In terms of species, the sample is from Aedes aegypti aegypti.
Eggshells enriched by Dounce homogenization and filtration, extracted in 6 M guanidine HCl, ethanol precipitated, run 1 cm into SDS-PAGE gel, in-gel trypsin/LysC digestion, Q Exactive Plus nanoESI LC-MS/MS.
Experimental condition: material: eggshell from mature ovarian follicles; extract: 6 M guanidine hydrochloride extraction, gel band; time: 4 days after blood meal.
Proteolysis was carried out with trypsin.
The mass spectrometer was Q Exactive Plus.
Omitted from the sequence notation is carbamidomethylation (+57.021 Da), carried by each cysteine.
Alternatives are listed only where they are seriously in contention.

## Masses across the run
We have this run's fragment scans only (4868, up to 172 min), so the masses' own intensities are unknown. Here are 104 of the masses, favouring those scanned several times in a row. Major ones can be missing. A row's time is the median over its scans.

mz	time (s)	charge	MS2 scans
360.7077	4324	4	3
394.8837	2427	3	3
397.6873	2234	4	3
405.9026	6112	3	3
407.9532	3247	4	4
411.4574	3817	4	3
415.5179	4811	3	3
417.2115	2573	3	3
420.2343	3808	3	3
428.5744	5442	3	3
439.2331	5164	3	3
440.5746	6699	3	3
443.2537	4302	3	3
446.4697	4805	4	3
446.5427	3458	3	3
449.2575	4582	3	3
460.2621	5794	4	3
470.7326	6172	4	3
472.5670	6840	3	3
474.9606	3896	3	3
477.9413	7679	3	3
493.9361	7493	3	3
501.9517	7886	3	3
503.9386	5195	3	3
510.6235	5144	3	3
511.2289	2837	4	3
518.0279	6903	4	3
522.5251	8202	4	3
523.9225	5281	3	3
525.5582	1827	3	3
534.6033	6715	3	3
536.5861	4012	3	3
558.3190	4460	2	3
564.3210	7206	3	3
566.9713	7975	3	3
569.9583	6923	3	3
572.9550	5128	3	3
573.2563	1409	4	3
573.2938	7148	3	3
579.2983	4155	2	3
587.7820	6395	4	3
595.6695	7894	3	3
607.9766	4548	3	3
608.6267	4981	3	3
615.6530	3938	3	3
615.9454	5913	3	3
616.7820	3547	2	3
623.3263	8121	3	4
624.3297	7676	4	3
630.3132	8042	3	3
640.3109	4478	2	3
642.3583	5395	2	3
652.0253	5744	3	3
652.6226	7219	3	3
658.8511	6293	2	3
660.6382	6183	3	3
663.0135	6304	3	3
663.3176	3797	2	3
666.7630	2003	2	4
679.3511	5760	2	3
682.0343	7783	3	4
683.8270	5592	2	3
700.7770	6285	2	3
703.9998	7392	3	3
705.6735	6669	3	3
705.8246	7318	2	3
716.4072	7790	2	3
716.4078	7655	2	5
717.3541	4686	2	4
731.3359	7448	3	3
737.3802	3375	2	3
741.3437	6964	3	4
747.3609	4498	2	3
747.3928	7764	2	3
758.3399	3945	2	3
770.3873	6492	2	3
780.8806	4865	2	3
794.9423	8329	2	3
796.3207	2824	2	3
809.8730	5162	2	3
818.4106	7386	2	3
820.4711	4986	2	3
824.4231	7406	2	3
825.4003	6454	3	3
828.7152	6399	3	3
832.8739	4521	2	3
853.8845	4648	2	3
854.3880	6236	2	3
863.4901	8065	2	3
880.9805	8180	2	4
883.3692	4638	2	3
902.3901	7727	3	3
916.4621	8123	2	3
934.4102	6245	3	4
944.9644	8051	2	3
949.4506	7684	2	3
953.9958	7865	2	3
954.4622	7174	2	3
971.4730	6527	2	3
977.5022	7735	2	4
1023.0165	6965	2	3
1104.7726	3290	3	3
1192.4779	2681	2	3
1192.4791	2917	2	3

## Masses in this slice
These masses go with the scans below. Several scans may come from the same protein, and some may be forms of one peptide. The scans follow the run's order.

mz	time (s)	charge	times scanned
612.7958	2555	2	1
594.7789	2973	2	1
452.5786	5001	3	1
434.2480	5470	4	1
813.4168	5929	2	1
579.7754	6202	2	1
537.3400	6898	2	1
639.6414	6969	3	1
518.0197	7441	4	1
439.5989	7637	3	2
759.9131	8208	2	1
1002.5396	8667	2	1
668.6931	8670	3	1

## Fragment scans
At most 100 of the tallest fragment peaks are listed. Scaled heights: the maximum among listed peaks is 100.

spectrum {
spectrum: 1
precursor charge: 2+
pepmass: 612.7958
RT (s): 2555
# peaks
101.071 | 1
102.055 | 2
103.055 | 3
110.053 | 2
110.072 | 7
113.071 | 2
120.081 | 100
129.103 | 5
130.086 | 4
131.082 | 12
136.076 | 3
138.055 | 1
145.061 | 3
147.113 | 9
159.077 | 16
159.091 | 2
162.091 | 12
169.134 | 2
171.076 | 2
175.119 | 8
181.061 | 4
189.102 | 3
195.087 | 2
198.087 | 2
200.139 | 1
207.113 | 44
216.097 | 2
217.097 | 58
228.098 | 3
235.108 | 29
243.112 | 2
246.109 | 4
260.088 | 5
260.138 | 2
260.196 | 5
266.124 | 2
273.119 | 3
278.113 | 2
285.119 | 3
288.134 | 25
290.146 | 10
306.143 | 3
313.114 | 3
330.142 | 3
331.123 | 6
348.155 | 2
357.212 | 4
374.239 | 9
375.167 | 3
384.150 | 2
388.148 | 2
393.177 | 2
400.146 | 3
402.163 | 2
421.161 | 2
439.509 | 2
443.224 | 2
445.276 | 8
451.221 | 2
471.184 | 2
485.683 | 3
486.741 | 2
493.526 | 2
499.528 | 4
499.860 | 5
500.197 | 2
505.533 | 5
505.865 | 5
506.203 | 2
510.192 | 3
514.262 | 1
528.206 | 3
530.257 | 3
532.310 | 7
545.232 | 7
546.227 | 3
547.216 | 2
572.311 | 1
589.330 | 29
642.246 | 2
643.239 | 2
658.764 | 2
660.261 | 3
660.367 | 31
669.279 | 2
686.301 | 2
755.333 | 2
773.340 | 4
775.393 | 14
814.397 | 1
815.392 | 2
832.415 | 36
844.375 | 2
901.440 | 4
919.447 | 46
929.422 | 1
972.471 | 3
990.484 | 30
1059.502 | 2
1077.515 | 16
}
Likeliest peptide: FSASGDAGSANIK (prob. 99%)
Protein: DNA sliding clamp PCNA (AaeL_AAEL012545, Q16LS5)
Annotation:
immonium F: 120.081
y1-H2O: 129.103
y1-NH3: 130.086
internal-SA-CO: 131.082
internal-SG: 145.061
y1: 147.113
internal-SA: 159.077
internal-ASG-H2O: 198.087
a2: 207.113
internal-ASG: 216.097
b2-H2O: 217.097
internal-SAS-H2O: 228.098
b2: 235.108
internal-SAS: 246.109
internal-SGD: 260.088
y2: 260.196
internal-SAN: 273.119
b3-H2O: 288.134
b3: 306.143
internal-GSAN: 330.142
internal-ASGD: 331.123
y3-NH3: 357.212
y3: 374.239
b4-H2O: 375.167
b4: 393.177
y4: 445.276
y10-H2O++: 451.221
y11-H2O++: 486.741
y12-H2O++: 530.257
y5: 532.310
b6-H2O: 547.216
y6: 589.330
y7: 660.367
y8: 775.393
y9-H2O: 814.397
y9-NH3: 815.392
y9: 832.415
y10-H2O: 901.440
y10: 919.447
y11-H2O: 972.471
y11: 990.484
y12-H2O: 1059.502
y12: 1077.515

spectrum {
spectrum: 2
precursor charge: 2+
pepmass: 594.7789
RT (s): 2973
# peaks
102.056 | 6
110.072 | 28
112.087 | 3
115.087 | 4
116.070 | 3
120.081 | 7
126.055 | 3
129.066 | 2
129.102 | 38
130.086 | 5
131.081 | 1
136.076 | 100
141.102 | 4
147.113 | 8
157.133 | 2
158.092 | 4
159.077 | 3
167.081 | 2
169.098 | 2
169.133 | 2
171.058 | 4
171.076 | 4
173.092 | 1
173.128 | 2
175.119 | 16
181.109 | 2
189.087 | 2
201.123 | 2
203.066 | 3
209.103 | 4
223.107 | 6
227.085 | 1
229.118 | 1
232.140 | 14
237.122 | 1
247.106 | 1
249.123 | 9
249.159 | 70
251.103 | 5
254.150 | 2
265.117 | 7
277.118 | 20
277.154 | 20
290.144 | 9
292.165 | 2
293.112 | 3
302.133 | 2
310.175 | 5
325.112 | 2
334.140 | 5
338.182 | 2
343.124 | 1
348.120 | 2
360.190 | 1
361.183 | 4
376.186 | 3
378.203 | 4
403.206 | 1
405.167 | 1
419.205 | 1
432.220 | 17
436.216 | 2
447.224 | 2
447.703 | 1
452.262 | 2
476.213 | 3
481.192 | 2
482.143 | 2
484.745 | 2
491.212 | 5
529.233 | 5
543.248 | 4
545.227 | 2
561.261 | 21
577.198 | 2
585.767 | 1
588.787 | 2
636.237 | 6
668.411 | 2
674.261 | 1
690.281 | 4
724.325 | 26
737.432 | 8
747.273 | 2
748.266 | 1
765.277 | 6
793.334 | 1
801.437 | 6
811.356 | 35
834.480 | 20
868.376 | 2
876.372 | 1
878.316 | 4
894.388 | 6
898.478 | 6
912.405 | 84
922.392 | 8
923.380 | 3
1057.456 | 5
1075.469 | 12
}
Likeliest peptide: LYTSYEAEGR (prob. 99%)
Protein: Ribonucleoside-diphosphate reductase (AaeL_AAEL010644, Q16SB3)
Annotation:
immonium E: 102.056
immonium R-NH3: 112.087
immonium Y: 136.076
y1-NH3: 158.092
internal-TS-H2O: 171.076
y1: 175.119
internal-TS: 189.087
internal-SY-CO: 223.107
y2: 232.140
internal-YT-CO: 237.122
internal-YT-H2O: 247.106
a2: 249.159
internal-SY: 251.103
internal-YT: 265.117
b2: 277.154
internal-YE: 293.112
b3-H2O: 360.190
y3: 361.183
b3: 378.203
y4: 432.220
b4-H2O: 447.224
y8-H2O++: 447.703
internal-TSYE: 481.192
y9-H2O++: 529.233
y5-H2O: 543.248
y5: 561.261
y6: 724.325
y7: 811.356
y8-H2O: 894.388
y8: 912.405
y9-H2O: 1057.456
y9: 1075.469

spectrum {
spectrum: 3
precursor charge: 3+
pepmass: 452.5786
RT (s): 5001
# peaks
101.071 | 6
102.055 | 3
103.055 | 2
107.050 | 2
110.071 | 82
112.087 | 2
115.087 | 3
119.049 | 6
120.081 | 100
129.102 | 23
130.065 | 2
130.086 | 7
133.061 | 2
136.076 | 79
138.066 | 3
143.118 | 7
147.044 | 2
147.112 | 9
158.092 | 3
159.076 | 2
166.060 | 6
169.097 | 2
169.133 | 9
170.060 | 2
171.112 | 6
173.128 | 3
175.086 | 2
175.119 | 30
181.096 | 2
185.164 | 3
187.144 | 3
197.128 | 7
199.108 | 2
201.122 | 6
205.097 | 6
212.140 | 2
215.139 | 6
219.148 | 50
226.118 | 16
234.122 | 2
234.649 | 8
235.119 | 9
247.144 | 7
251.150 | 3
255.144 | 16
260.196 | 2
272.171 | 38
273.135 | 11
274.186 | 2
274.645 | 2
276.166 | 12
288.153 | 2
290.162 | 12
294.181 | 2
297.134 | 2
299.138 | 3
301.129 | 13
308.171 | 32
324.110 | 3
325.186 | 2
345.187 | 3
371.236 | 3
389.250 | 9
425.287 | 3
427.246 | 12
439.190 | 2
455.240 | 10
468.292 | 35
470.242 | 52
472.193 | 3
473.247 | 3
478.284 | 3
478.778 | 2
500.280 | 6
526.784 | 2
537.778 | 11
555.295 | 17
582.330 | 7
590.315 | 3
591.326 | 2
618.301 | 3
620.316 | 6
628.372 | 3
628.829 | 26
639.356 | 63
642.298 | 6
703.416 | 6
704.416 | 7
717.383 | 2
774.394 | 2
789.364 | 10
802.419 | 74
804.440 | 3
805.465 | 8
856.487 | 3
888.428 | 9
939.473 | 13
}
Likeliest peptide: VFGLHYGNPVPR (prob. 99%)
Protein: AAEL009207-PA (AaeL_AAEL009207, Q16WJ6)
Annotation:
immonium H: 110.071
immonium R-NH3: 112.087
immonium F: 120.081
immonium Y: 136.076
internal-GL-CO: 143.118
y1-NH3: 158.092
internal-PV-CO: 169.133
internal-GL: 171.112
y1: 175.119
internal-PV: 197.128
internal-FG: 205.097
a2: 219.148
y4++: 234.649
b2: 247.144
internal-LH: 251.150
y2-NH3: 255.144
y2: 272.171
internal-HY-CO: 273.135
internal-PVP: 294.181
internal-HY: 301.129
internal-GLH: 308.171
y3: 371.236
internal-FGLH: 455.240
y4: 468.292
y8++: 470.242
internal-HYGN: 472.193
y9++: 526.784
y10++: 555.295
y5: 582.330
y11-NH3++: 620.316
y11++: 628.829
y6: 639.356
b7: 774.394
y7: 802.419
b8: 888.428
y8: 939.473

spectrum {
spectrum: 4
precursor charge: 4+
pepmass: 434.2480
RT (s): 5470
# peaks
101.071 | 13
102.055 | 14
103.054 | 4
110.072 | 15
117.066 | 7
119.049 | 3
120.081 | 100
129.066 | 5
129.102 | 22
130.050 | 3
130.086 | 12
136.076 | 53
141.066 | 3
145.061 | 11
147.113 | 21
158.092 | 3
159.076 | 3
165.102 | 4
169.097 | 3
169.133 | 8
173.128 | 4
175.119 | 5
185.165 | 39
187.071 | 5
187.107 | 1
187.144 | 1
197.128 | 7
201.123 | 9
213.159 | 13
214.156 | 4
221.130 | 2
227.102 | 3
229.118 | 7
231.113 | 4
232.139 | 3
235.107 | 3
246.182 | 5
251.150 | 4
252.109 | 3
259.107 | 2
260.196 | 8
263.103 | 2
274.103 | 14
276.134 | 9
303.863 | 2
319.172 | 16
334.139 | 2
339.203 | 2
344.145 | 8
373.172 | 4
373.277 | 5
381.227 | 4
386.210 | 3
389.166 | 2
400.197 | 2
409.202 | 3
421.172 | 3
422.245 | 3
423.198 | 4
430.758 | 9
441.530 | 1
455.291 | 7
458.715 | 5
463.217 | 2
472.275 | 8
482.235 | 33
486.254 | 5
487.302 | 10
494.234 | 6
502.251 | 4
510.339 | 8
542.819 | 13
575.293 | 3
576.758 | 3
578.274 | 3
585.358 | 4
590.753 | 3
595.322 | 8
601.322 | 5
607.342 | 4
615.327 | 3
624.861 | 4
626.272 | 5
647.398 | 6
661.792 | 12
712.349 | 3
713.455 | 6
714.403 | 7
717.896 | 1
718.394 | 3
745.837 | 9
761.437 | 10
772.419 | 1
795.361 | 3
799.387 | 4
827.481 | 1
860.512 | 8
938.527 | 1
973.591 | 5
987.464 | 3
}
Likeliest peptide: VLSGEFQIVNHHLLK (prob. 99%)
Protein: Ribonucleoside-diphosphate reductase (AaeL_AAEL010644, Q16SB3)
Annotation:
immonium Q: 101.071
immonium E: 102.055
immonium H: 110.072
immonium F: 120.081
y1-H2O: 129.102
y1-NH3: 130.086
y1: 147.113
a2: 185.165
y3++: 187.144
b2: 213.159
y2: 260.196
internal-SGE: 274.103
internal-GEF: 334.139
b4-H2O: 339.203
y3: 373.277
y6++: 381.227
internal-NHH: 389.166
internal-SGEF: 421.172
y7-NH3++: 422.245
y7++: 430.758
b5: 486.254
y8++: 487.302
internal-NHHL: 502.251
y4: 510.339
y9-NH3++: 542.819
y10++: 624.861
y5: 647.398
y12++: 717.896
y6: 761.437
y7: 860.512
y8: 973.591

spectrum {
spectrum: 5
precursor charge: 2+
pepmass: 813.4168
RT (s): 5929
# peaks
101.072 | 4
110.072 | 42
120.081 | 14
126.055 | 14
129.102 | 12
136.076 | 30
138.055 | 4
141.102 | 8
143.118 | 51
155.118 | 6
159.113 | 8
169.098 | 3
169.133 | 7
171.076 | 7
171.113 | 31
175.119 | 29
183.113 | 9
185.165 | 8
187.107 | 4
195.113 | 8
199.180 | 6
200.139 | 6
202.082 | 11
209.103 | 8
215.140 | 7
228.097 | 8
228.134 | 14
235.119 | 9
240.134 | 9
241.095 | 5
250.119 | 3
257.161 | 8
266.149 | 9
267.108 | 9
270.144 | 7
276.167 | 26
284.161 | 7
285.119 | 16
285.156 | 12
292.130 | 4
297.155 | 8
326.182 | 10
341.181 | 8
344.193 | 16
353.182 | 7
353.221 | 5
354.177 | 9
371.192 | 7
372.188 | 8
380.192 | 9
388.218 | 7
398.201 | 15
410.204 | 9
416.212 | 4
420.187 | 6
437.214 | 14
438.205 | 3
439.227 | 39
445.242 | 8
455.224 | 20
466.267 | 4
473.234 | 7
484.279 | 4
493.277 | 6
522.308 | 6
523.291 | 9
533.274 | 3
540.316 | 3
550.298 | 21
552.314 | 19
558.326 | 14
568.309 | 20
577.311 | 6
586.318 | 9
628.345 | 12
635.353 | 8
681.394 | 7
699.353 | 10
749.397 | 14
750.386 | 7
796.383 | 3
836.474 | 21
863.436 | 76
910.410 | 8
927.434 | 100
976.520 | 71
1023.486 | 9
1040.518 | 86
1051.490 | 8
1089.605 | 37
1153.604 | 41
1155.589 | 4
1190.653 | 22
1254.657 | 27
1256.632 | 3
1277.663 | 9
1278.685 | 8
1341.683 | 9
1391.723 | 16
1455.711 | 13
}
Likeliest peptide: GLGGSTLINNM(ox)IYTR (prob. 98%)
Protein: AAEL009207-PA (AaeL_AAEL009207, Q16WJ6)
Annotation:
immonium Y: 136.076
a2: 143.118
b2: 171.113
y1: 175.119
a3: 200.139
internal-GGS: 202.082
internal-TL: 215.140
b3: 228.134
a4: 257.161
y2: 276.167
b4: 285.156
a5: 344.193
b5-H2O: 354.177
b5: 372.188
y3: 439.227
a6: 445.242
b6-H2O: 455.224
b6: 473.234
y4: 552.314
a7: 558.326
b7-H2O: 568.309
y9++: 577.311
b7: 586.318
y5-CH4SO: 635.353
b8-H2O: 681.394
y5: 699.353
y6-CH4SO: 749.397
y7-CH4SO: 863.436
y7-NH3: 910.410
y7: 927.434
y8-CH4SO: 976.520
y8-NH3: 1023.486
y8: 1040.518
y9-CH4SO: 1089.605
y9: 1153.604
y10-CH4SO: 1190.653
y10: 1254.657
y11: 1341.683
y13-CH4SO: 1391.723

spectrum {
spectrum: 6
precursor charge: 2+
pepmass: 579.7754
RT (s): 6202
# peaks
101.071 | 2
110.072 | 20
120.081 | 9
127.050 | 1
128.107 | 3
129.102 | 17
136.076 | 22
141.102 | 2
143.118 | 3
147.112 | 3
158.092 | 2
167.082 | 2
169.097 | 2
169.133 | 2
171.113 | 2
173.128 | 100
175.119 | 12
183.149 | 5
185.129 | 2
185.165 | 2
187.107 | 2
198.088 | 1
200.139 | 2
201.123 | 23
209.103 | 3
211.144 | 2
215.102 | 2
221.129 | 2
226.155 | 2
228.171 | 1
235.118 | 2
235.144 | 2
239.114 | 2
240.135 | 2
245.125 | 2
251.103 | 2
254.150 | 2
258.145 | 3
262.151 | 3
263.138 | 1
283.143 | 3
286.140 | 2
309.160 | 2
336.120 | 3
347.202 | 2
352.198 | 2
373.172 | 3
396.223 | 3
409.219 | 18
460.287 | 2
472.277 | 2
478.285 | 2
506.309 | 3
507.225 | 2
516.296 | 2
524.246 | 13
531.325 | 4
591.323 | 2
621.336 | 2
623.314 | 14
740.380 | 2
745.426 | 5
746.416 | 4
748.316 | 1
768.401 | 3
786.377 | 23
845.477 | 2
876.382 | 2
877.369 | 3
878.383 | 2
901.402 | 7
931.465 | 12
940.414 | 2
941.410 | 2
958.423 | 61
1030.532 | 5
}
Likeliest peptide: SLGDYVDFSR (prob. 99%)
Protein: AAEL009207-PA (AaeL_AAEL009207, Q16WJ6)
Annotation:
immonium F: 120.081
immonium Y: 136.076
internal-LG-CO: 143.118
y1-NH3: 158.092
internal-LG: 171.113
a2: 173.128
y1: 175.119
internal-VD-CO: 187.107
b2: 201.123
internal-VD: 215.102
internal-YV-CO: 235.144
b3-H2O: 240.135
y2-NH3: 245.125
b3: 258.145
y2: 262.151
internal-YV: 263.138
internal-LGD: 286.140
internal-GDY: 336.120
b4: 373.172
y3: 409.219
y4: 524.246
y5: 623.314
y6: 786.377
y7: 901.402
y8-H2O: 940.414
y8-H2O isotope: 941.410
y8: 958.423

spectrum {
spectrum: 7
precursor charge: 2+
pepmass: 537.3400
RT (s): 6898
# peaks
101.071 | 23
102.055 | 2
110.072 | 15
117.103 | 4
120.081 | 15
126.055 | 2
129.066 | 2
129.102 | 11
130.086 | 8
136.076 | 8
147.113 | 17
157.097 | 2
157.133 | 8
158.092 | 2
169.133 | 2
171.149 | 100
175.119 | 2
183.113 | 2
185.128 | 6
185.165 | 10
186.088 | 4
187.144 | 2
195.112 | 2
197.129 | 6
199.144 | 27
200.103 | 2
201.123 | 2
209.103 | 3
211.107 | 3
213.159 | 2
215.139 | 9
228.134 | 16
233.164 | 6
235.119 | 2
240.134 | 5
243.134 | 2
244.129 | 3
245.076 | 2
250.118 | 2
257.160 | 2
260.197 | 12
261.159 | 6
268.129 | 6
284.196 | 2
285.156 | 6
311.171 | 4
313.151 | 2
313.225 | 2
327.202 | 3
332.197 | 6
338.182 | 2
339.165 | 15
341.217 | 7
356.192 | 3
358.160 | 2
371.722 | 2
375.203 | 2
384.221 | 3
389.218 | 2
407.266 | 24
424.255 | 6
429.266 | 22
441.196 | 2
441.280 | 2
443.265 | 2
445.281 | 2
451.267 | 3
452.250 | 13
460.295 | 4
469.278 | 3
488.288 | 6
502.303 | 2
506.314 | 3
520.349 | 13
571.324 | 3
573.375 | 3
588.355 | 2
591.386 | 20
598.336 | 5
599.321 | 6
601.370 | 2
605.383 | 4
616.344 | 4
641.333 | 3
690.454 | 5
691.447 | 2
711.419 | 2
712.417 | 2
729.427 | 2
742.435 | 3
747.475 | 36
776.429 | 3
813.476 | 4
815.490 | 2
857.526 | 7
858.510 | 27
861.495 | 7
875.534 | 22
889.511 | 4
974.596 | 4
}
Likeliest peptide: VVQGVALFLK (prob. 99%)
Protein: AAEL010756-PA (AaeL_AAEL010756, Q0IEG9)
Annotation:
immonium Q: 101.071
immonium F: 120.081
y1-H2O: 129.102
y1-NH3: 130.086
y1: 147.113
internal-GV: 157.097
internal-AL-CO: 157.133
internal-QG-CO: 158.092
a2: 171.149
internal-AL: 185.128
internal-QG: 186.088
b2: 199.144
internal-VQ: 228.134
internal-LF-CO: 233.164
y2: 260.197
internal-LF: 261.159
internal-VAL: 284.196
internal-VQG: 285.156
b3: 327.202
internal-ALF: 332.197
internal-GVAL: 341.217
internal-QGVA: 356.192
b4: 384.221
y3: 407.266
internal-ALFL: 445.281
y4: 520.349
y5: 591.386
y6: 690.454
y7: 747.475
y8-NH3: 858.510
y8: 875.534
y9: 974.596

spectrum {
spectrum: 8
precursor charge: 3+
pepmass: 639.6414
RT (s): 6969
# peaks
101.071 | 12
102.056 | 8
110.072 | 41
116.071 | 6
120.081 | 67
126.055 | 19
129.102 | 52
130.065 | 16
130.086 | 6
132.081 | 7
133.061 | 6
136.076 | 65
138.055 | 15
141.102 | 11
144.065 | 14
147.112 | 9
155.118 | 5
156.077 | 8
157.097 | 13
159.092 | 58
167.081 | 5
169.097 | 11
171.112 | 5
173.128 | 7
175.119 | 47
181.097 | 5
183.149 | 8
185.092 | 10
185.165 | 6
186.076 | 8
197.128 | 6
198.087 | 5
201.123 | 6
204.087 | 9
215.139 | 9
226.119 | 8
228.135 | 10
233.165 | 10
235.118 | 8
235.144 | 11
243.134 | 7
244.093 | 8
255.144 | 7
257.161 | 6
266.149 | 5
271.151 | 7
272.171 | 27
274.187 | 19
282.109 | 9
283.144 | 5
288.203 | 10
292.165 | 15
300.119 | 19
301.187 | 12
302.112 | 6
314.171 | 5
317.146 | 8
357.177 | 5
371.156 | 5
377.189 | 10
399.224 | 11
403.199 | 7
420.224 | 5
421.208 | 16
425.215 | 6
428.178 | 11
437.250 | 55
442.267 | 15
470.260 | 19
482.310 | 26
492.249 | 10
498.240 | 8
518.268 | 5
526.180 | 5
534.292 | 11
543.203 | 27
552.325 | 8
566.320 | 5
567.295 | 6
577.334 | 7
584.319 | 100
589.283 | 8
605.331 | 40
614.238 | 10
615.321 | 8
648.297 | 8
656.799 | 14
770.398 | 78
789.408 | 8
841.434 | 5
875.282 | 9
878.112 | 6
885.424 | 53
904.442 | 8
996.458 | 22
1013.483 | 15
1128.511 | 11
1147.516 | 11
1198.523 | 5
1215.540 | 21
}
Likeliest peptide: YKELAPSDQDWFYVR (prob. 99%)
Protein: AAEL010756-PA (AaeL_AAEL010756, Q0IEG9)
Annotation:
immonium Q: 101.071
immonium E: 102.056
immonium F: 120.081
immonium Y: 136.076
internal-AP-CO: 141.102
internal-PS-CO: 157.097
immonium W: 159.092
internal-PS-H2O: 167.081
internal-AP: 169.097
y1: 175.119
internal-PS: 185.092
internal-EL-CO: 215.139
internal-EL: 243.134
internal-DQ: 244.093
y2-NH3: 257.161
y2: 274.187
internal-PSD-H2O: 282.109
b2: 292.165
internal-PSD: 300.119
internal-DW: 302.112
internal-ELA: 314.171
internal-APSD: 371.156
y5-NH3++: 377.189
b3-H2O: 403.199
y3-NH3: 420.224
b3: 421.208
internal-PSDQ: 428.178
y3: 437.250
internal-KELA: 442.267
y7-H2O++: 498.240
b4: 534.292
internal-PSDQD: 543.203
y4-NH3: 567.295
a5: 577.334
y4: 584.319
b5: 605.331
y10++: 656.799
y5: 770.398
b7: 789.408
y6: 885.424
b8: 904.442
y7-NH3: 996.458
y7: 1013.483
y8: 1128.511
b10: 1147.516
y9-NH3: 1198.523
y9: 1215.540

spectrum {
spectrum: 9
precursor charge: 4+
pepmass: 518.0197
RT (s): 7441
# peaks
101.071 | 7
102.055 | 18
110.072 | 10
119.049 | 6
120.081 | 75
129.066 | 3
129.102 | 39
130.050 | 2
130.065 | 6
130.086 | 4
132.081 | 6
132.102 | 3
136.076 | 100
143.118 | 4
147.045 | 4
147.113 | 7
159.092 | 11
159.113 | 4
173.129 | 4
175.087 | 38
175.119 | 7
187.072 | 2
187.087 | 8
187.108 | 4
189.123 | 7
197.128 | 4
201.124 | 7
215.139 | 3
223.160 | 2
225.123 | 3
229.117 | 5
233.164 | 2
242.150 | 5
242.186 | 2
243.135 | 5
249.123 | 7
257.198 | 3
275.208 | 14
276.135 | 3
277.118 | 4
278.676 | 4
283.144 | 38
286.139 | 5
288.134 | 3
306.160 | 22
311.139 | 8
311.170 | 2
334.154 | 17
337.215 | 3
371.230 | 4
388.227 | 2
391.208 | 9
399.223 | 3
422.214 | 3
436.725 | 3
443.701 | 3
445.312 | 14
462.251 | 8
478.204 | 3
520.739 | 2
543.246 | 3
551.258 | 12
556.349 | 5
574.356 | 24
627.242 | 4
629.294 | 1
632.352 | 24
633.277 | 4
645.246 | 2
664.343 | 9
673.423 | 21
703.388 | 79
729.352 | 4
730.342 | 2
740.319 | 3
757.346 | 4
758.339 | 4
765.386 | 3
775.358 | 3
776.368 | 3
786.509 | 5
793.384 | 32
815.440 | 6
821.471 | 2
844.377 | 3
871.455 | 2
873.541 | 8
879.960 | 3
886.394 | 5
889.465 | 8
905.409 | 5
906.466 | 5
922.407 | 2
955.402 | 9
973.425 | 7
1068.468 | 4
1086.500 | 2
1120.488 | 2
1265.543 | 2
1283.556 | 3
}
Likeliest peptide: YFEDERDLQSLVEGIKK (prob. 99%)
Protein: AAEL009207-PA (AaeL_AAEL009207, Q16WJ6)
Annotation:
immonium Q: 101.071
immonium E: 102.055
immonium F: 120.081
y1-H2O: 129.102
y1-NH3: 130.086
immonium Y: 136.076
y1: 147.113
y4++: 223.160
y2-H2O: 257.198
y2: 275.208
y5-H2O++: 278.676
a2: 283.144
internal-VEG: 286.139
b2: 311.139
y6++: 337.215
internal-LVEG: 399.223
y4: 445.312
y5-H2O: 556.349
y5: 574.356
b10-H2O++: 633.277
y6: 673.423
y7: 786.509
y14++: 815.440
y15-NH3++: 871.455
y8: 873.541
y15++: 879.960
b8: 1068.468
b10-H2O: 1265.543
b10: 1283.556

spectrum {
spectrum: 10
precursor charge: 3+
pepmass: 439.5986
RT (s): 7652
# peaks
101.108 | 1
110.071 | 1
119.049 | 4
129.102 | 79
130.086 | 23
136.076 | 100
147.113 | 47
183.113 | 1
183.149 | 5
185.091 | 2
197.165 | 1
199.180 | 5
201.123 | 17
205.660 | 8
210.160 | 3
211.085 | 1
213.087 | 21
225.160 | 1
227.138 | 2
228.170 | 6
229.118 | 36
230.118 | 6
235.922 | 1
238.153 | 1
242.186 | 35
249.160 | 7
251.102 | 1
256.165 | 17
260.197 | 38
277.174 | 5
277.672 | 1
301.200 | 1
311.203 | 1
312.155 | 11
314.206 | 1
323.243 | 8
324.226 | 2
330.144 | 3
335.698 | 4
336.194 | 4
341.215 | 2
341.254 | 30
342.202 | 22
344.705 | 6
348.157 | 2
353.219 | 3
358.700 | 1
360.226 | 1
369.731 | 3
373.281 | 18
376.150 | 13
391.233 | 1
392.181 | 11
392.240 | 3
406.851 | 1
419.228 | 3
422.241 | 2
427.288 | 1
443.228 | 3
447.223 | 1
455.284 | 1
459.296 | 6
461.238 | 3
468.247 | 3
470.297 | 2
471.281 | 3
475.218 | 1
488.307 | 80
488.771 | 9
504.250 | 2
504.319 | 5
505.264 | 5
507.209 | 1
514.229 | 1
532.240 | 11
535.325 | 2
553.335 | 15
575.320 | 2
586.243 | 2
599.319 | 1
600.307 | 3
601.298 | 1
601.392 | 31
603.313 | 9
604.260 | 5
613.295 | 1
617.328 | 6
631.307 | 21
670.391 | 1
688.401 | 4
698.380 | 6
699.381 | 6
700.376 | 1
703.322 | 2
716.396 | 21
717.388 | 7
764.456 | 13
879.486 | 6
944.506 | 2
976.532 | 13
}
Likeliest peptide: LKVPDYIDLIK (prob. 99%)
Protein: AAEL010756-PA (AaeL_AAEL010756, Q0IEG9)
Annotation:
immonium K: 101.108
y1-H2O: 129.102
y1-NH3: 130.086
immonium Y: 136.076
y1: 147.113
internal-PD-CO: 185.091
internal-ID-CO: 201.123
internal-PD: 213.087
b2-NH3: 225.160
internal-KV: 228.170
internal-ID: 229.118
b2: 242.186
y2: 260.197
y5++: 301.200
internal-VPD: 312.155
b3-H2O: 323.243
b3-NH3: 324.226
b3: 341.254
internal-IDL: 342.202
b6++: 358.700
y3: 373.281
internal-PDY: 376.150
internal-DYI: 392.181
internal-IDLI: 455.284
y4-H2O: 470.297
y4-NH3: 471.281
internal-VPDY: 475.218
y4: 488.307
y8++: 488.771
internal-YIDL: 505.264
internal-DYID: 507.209
b5-H2O: 535.325
b5: 553.335
y5: 601.392
internal-PDYID: 604.260
a6: 688.401
b6-H2O: 698.380
b6: 716.396
y6: 764.456
y7: 879.486
b8: 944.506
y8: 976.532

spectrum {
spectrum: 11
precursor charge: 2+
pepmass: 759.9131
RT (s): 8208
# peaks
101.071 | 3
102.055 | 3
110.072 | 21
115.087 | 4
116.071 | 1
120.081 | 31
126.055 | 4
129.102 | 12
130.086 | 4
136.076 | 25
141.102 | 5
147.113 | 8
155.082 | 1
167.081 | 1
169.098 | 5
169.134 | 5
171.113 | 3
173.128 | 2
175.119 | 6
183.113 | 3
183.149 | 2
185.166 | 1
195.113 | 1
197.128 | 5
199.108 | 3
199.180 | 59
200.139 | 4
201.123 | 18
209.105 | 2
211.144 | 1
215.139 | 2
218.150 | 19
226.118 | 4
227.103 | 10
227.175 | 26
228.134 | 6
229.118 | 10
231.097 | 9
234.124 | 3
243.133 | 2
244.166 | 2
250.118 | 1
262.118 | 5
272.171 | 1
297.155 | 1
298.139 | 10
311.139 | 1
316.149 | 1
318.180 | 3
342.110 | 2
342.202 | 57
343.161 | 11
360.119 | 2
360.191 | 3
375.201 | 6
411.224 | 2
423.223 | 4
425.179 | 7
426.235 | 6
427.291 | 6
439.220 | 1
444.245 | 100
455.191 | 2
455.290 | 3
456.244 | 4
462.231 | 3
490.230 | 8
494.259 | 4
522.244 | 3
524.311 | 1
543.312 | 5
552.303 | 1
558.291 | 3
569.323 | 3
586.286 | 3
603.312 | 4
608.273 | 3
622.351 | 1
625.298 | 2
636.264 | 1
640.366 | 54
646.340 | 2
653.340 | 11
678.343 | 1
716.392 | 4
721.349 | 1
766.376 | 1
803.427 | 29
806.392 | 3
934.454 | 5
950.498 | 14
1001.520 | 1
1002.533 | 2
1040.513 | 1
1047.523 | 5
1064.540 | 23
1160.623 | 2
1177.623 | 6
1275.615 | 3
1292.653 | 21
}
Likeliest peptide: IIDINFYPVPEAK (prob. 99%)
Protein: Ribonucleoside-diphosphate reductase (AaeL_AAEL010644, Q16SB3)
Annotation:
immonium E: 102.055
immonium F: 120.081
y1-H2O: 129.102
y1-NH3: 130.086
immonium Y: 136.076
y1: 147.113
internal-PV-CO: 169.134
internal-PV: 197.128
internal-PE-CO: 199.108
a2: 199.180
y2-H2O: 200.139
y2-NH3: 201.123
y2: 218.150
internal-PE: 227.103
b2: 227.175
internal-IN: 228.134
internal-ID: 229.118
internal-NF-CO: 234.124
internal-NF: 262.118
internal-PEA: 298.139
internal-FY: 311.139
b3: 342.202
internal-DIN: 343.161
internal-YPV: 360.191
internal-INF: 375.201
internal-PVPE: 423.223
internal-NFY: 425.179
y4-H2O: 426.235
a4: 427.291
y4: 444.245
b4: 455.290
internal-IDIN: 456.244
internal-DINF: 490.230
internal-PVPEA: 494.259
y5: 543.312
b5-NH3: 552.303
b5: 569.323
y6-H2O: 622.351
y6: 640.366
b6: 716.392
y7: 803.427
y8: 950.498
y9-NH3: 1047.523
y9: 1064.540
y10: 1177.623
y11-NH3: 1275.615
y11: 1292.653

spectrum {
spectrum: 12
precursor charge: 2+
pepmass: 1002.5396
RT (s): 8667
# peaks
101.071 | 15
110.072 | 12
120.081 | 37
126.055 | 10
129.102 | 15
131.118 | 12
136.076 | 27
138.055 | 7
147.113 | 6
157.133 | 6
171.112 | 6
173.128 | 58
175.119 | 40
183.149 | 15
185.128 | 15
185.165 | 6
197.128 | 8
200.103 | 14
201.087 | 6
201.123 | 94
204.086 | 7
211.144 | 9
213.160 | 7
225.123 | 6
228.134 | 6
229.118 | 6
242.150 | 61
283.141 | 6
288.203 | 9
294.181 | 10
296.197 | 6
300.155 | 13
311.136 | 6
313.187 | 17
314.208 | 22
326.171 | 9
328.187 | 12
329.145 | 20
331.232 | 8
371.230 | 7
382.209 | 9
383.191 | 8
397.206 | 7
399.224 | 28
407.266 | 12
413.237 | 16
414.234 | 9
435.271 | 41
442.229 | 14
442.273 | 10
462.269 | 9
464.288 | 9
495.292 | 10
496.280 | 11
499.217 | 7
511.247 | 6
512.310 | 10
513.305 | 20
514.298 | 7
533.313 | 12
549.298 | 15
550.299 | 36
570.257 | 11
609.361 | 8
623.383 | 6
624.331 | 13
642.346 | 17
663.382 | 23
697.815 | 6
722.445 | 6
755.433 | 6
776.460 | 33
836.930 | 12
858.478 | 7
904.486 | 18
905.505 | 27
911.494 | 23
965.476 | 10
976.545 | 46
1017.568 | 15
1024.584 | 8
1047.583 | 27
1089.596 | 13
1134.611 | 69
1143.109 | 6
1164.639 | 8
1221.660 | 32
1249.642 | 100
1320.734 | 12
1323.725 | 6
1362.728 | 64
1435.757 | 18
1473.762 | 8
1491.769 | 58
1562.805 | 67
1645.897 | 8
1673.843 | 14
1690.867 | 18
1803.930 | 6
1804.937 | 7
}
Likeliest peptide: TVIQAEIDSAAELIDFIR (prob. 99%)
Protein: Multifunctional fusion protein (AaeL_AAEL013831, Q16I13)
Annotation:
immonium Q: 101.071
immonium F: 120.081
a2: 173.128
y1: 175.119
internal-VI-CO: 185.165
internal-QA: 200.103
internal-AE: 201.087
b2: 201.123
internal-VI: 213.160
internal-ID: 229.118
internal-IQ: 242.150
y2: 288.203
b3-H2O: 296.197
internal-QAE-H2O: 311.136
internal-IQA: 313.187
b3: 314.208
internal-QAE: 329.145
y3: 435.271
internal-IQAE: 442.229
b5-H2O: 495.292
b5-NH3: 496.280
b5: 513.305
y4: 550.299
b6-H2O: 624.331
b6: 642.346
y5: 663.382
b7: 755.433
y6: 776.460
y15-H2O++: 836.930
y7: 905.505
y8: 976.545
y9: 1047.583
y10: 1134.611
y11: 1249.642
y12: 1362.728
y13-H2O: 1473.762
y13: 1491.769
y14: 1562.805
y15-NH3: 1673.843
y15: 1690.867

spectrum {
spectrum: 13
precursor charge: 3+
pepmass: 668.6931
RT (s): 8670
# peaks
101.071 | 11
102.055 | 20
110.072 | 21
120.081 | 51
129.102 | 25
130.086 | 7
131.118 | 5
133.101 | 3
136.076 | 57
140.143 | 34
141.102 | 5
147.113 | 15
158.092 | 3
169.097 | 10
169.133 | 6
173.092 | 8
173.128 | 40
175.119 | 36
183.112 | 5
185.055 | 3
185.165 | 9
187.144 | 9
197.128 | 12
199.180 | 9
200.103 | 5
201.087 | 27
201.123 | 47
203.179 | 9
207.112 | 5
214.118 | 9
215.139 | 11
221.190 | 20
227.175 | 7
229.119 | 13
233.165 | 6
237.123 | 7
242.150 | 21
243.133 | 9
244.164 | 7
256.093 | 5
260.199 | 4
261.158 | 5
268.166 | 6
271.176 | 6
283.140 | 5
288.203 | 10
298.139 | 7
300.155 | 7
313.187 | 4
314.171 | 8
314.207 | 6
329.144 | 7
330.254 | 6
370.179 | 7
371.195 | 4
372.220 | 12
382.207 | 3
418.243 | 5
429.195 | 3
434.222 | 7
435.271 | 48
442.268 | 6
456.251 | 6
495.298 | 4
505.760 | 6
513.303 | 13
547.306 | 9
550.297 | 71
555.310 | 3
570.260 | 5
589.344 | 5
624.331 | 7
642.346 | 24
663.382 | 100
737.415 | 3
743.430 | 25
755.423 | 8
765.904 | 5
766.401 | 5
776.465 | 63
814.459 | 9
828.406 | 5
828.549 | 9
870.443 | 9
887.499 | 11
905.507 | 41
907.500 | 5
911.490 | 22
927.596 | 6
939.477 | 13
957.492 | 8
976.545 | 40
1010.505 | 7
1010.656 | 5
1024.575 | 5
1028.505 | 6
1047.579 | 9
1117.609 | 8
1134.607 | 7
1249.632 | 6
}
Same neutral mass as scan 12, at another charge and at about the same time. The peaks in common include that scan's y4, y5, y6, y7, y8, y9, y10 and y11.
Likeliest peptide: TVIQAEIDSAAELIDFIR (prob. 99%)
Protein: Multifunctional fusion protein (AaeL_AAEL013831, Q16I13)
Annotation:
immonium Q: 101.071
immonium E: 102.055
immonium F: 120.081
y1-NH3: 158.092
internal-AE-CO: 173.092
a2: 173.128
y1: 175.119
b2-H2O: 183.112
internal-LI-CO: 199.180
internal-QA: 200.103
internal-AE: 201.087
b2: 201.123
internal-EI-CO: 215.139
internal-LI: 227.175
internal-ID: 229.119
internal-FI-CO: 233.165
internal-IQ: 242.150
internal-EI: 243.133
internal-FI: 261.158
y2-NH3: 271.176
y2: 288.203
internal-IQA: 313.187
internal-AEI: 314.171
b3: 314.207
internal-QAE: 329.144
y3-NH3: 418.243
internal-AEID: 429.195
y3: 435.271
b4: 442.268
b5: 513.303
y4: 550.297
b6-H2O: 624.331
b6: 642.346
y5: 663.382
b7-H2O: 737.415
b7: 755.423
y6: 776.465
y7-H2O: 887.499
y7: 905.507
b9-H2O: 939.477
b9: 957.492
y8: 976.545
b10-H2O: 1010.505
y9: 1047.579
y10: 1134.607
y11: 1249.632

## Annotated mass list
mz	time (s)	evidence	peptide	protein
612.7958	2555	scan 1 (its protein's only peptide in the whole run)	FSASGDAGSANIK	DNA sliding clamp PCNA (Q16LS5) (rests on one peptide)
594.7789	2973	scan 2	LYTSYEAEGR	Ribonucleoside-diphosphate reductase (Q16SB3)
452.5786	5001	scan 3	VFGLHYGNPVPR	AAEL009207-PA (Q16WJ6)
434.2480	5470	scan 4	VLSGEFQIVNHHLLK	Ribonucleoside-diphosphate reductase (Q16SB3)
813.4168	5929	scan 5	GLGGSTLINNM(ox)IYTR	AAEL009207-PA (Q16WJ6)
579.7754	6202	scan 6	SLGDYVDFSR	AAEL009207-PA (Q16WJ6)
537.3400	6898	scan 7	VVQGVALFLK	AAEL010756-PA (Q0IEG9)
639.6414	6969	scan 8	YKELAPSDQDWFYVR	AAEL010756-PA (Q0IEG9)
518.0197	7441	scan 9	YFEDERDLQSLVEGIKK	AAEL009207-PA (Q16WJ6)
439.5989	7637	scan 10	LKVPDYIDLIK	AAEL010756-PA (Q0IEG9)
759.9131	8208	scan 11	IIDINFYPVPEAK	Ribonucleoside-diphosphate reductase (Q16SB3)
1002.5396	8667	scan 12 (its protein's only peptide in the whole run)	TVIQAEIDSAAELIDFIR	Multifunctional fusion protein (Q16I13) (rests on one peptide)
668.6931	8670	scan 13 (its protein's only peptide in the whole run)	TVIQAEIDSAAELIDFIR	Multifunctional fusion protein (Q16I13) (rests on one peptide)

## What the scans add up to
- Scans 2, 4 and 11: 3 peptides of Ribonucleoside-diphosphate reductase (AaeL_AAEL010644, Q16SB3). These scans cover residues 377-386, 487-499 and 636-650 of its 844 residues.
- Scans 3, 5, 6 and 9: 4 peptides of AAEL009207-PA (AaeL_AAEL009207, Q16WJ6). These scans cover residues 43-64, 151-165 and 502-518 of its 633 residues.
- Scans 7, 8 and 10: 3 peptides of AAEL010756-PA (AaeL_AAEL010756, Q0IEG9). These scans cover residues 14-23, 28-38 and 42-56 of its 156 residues.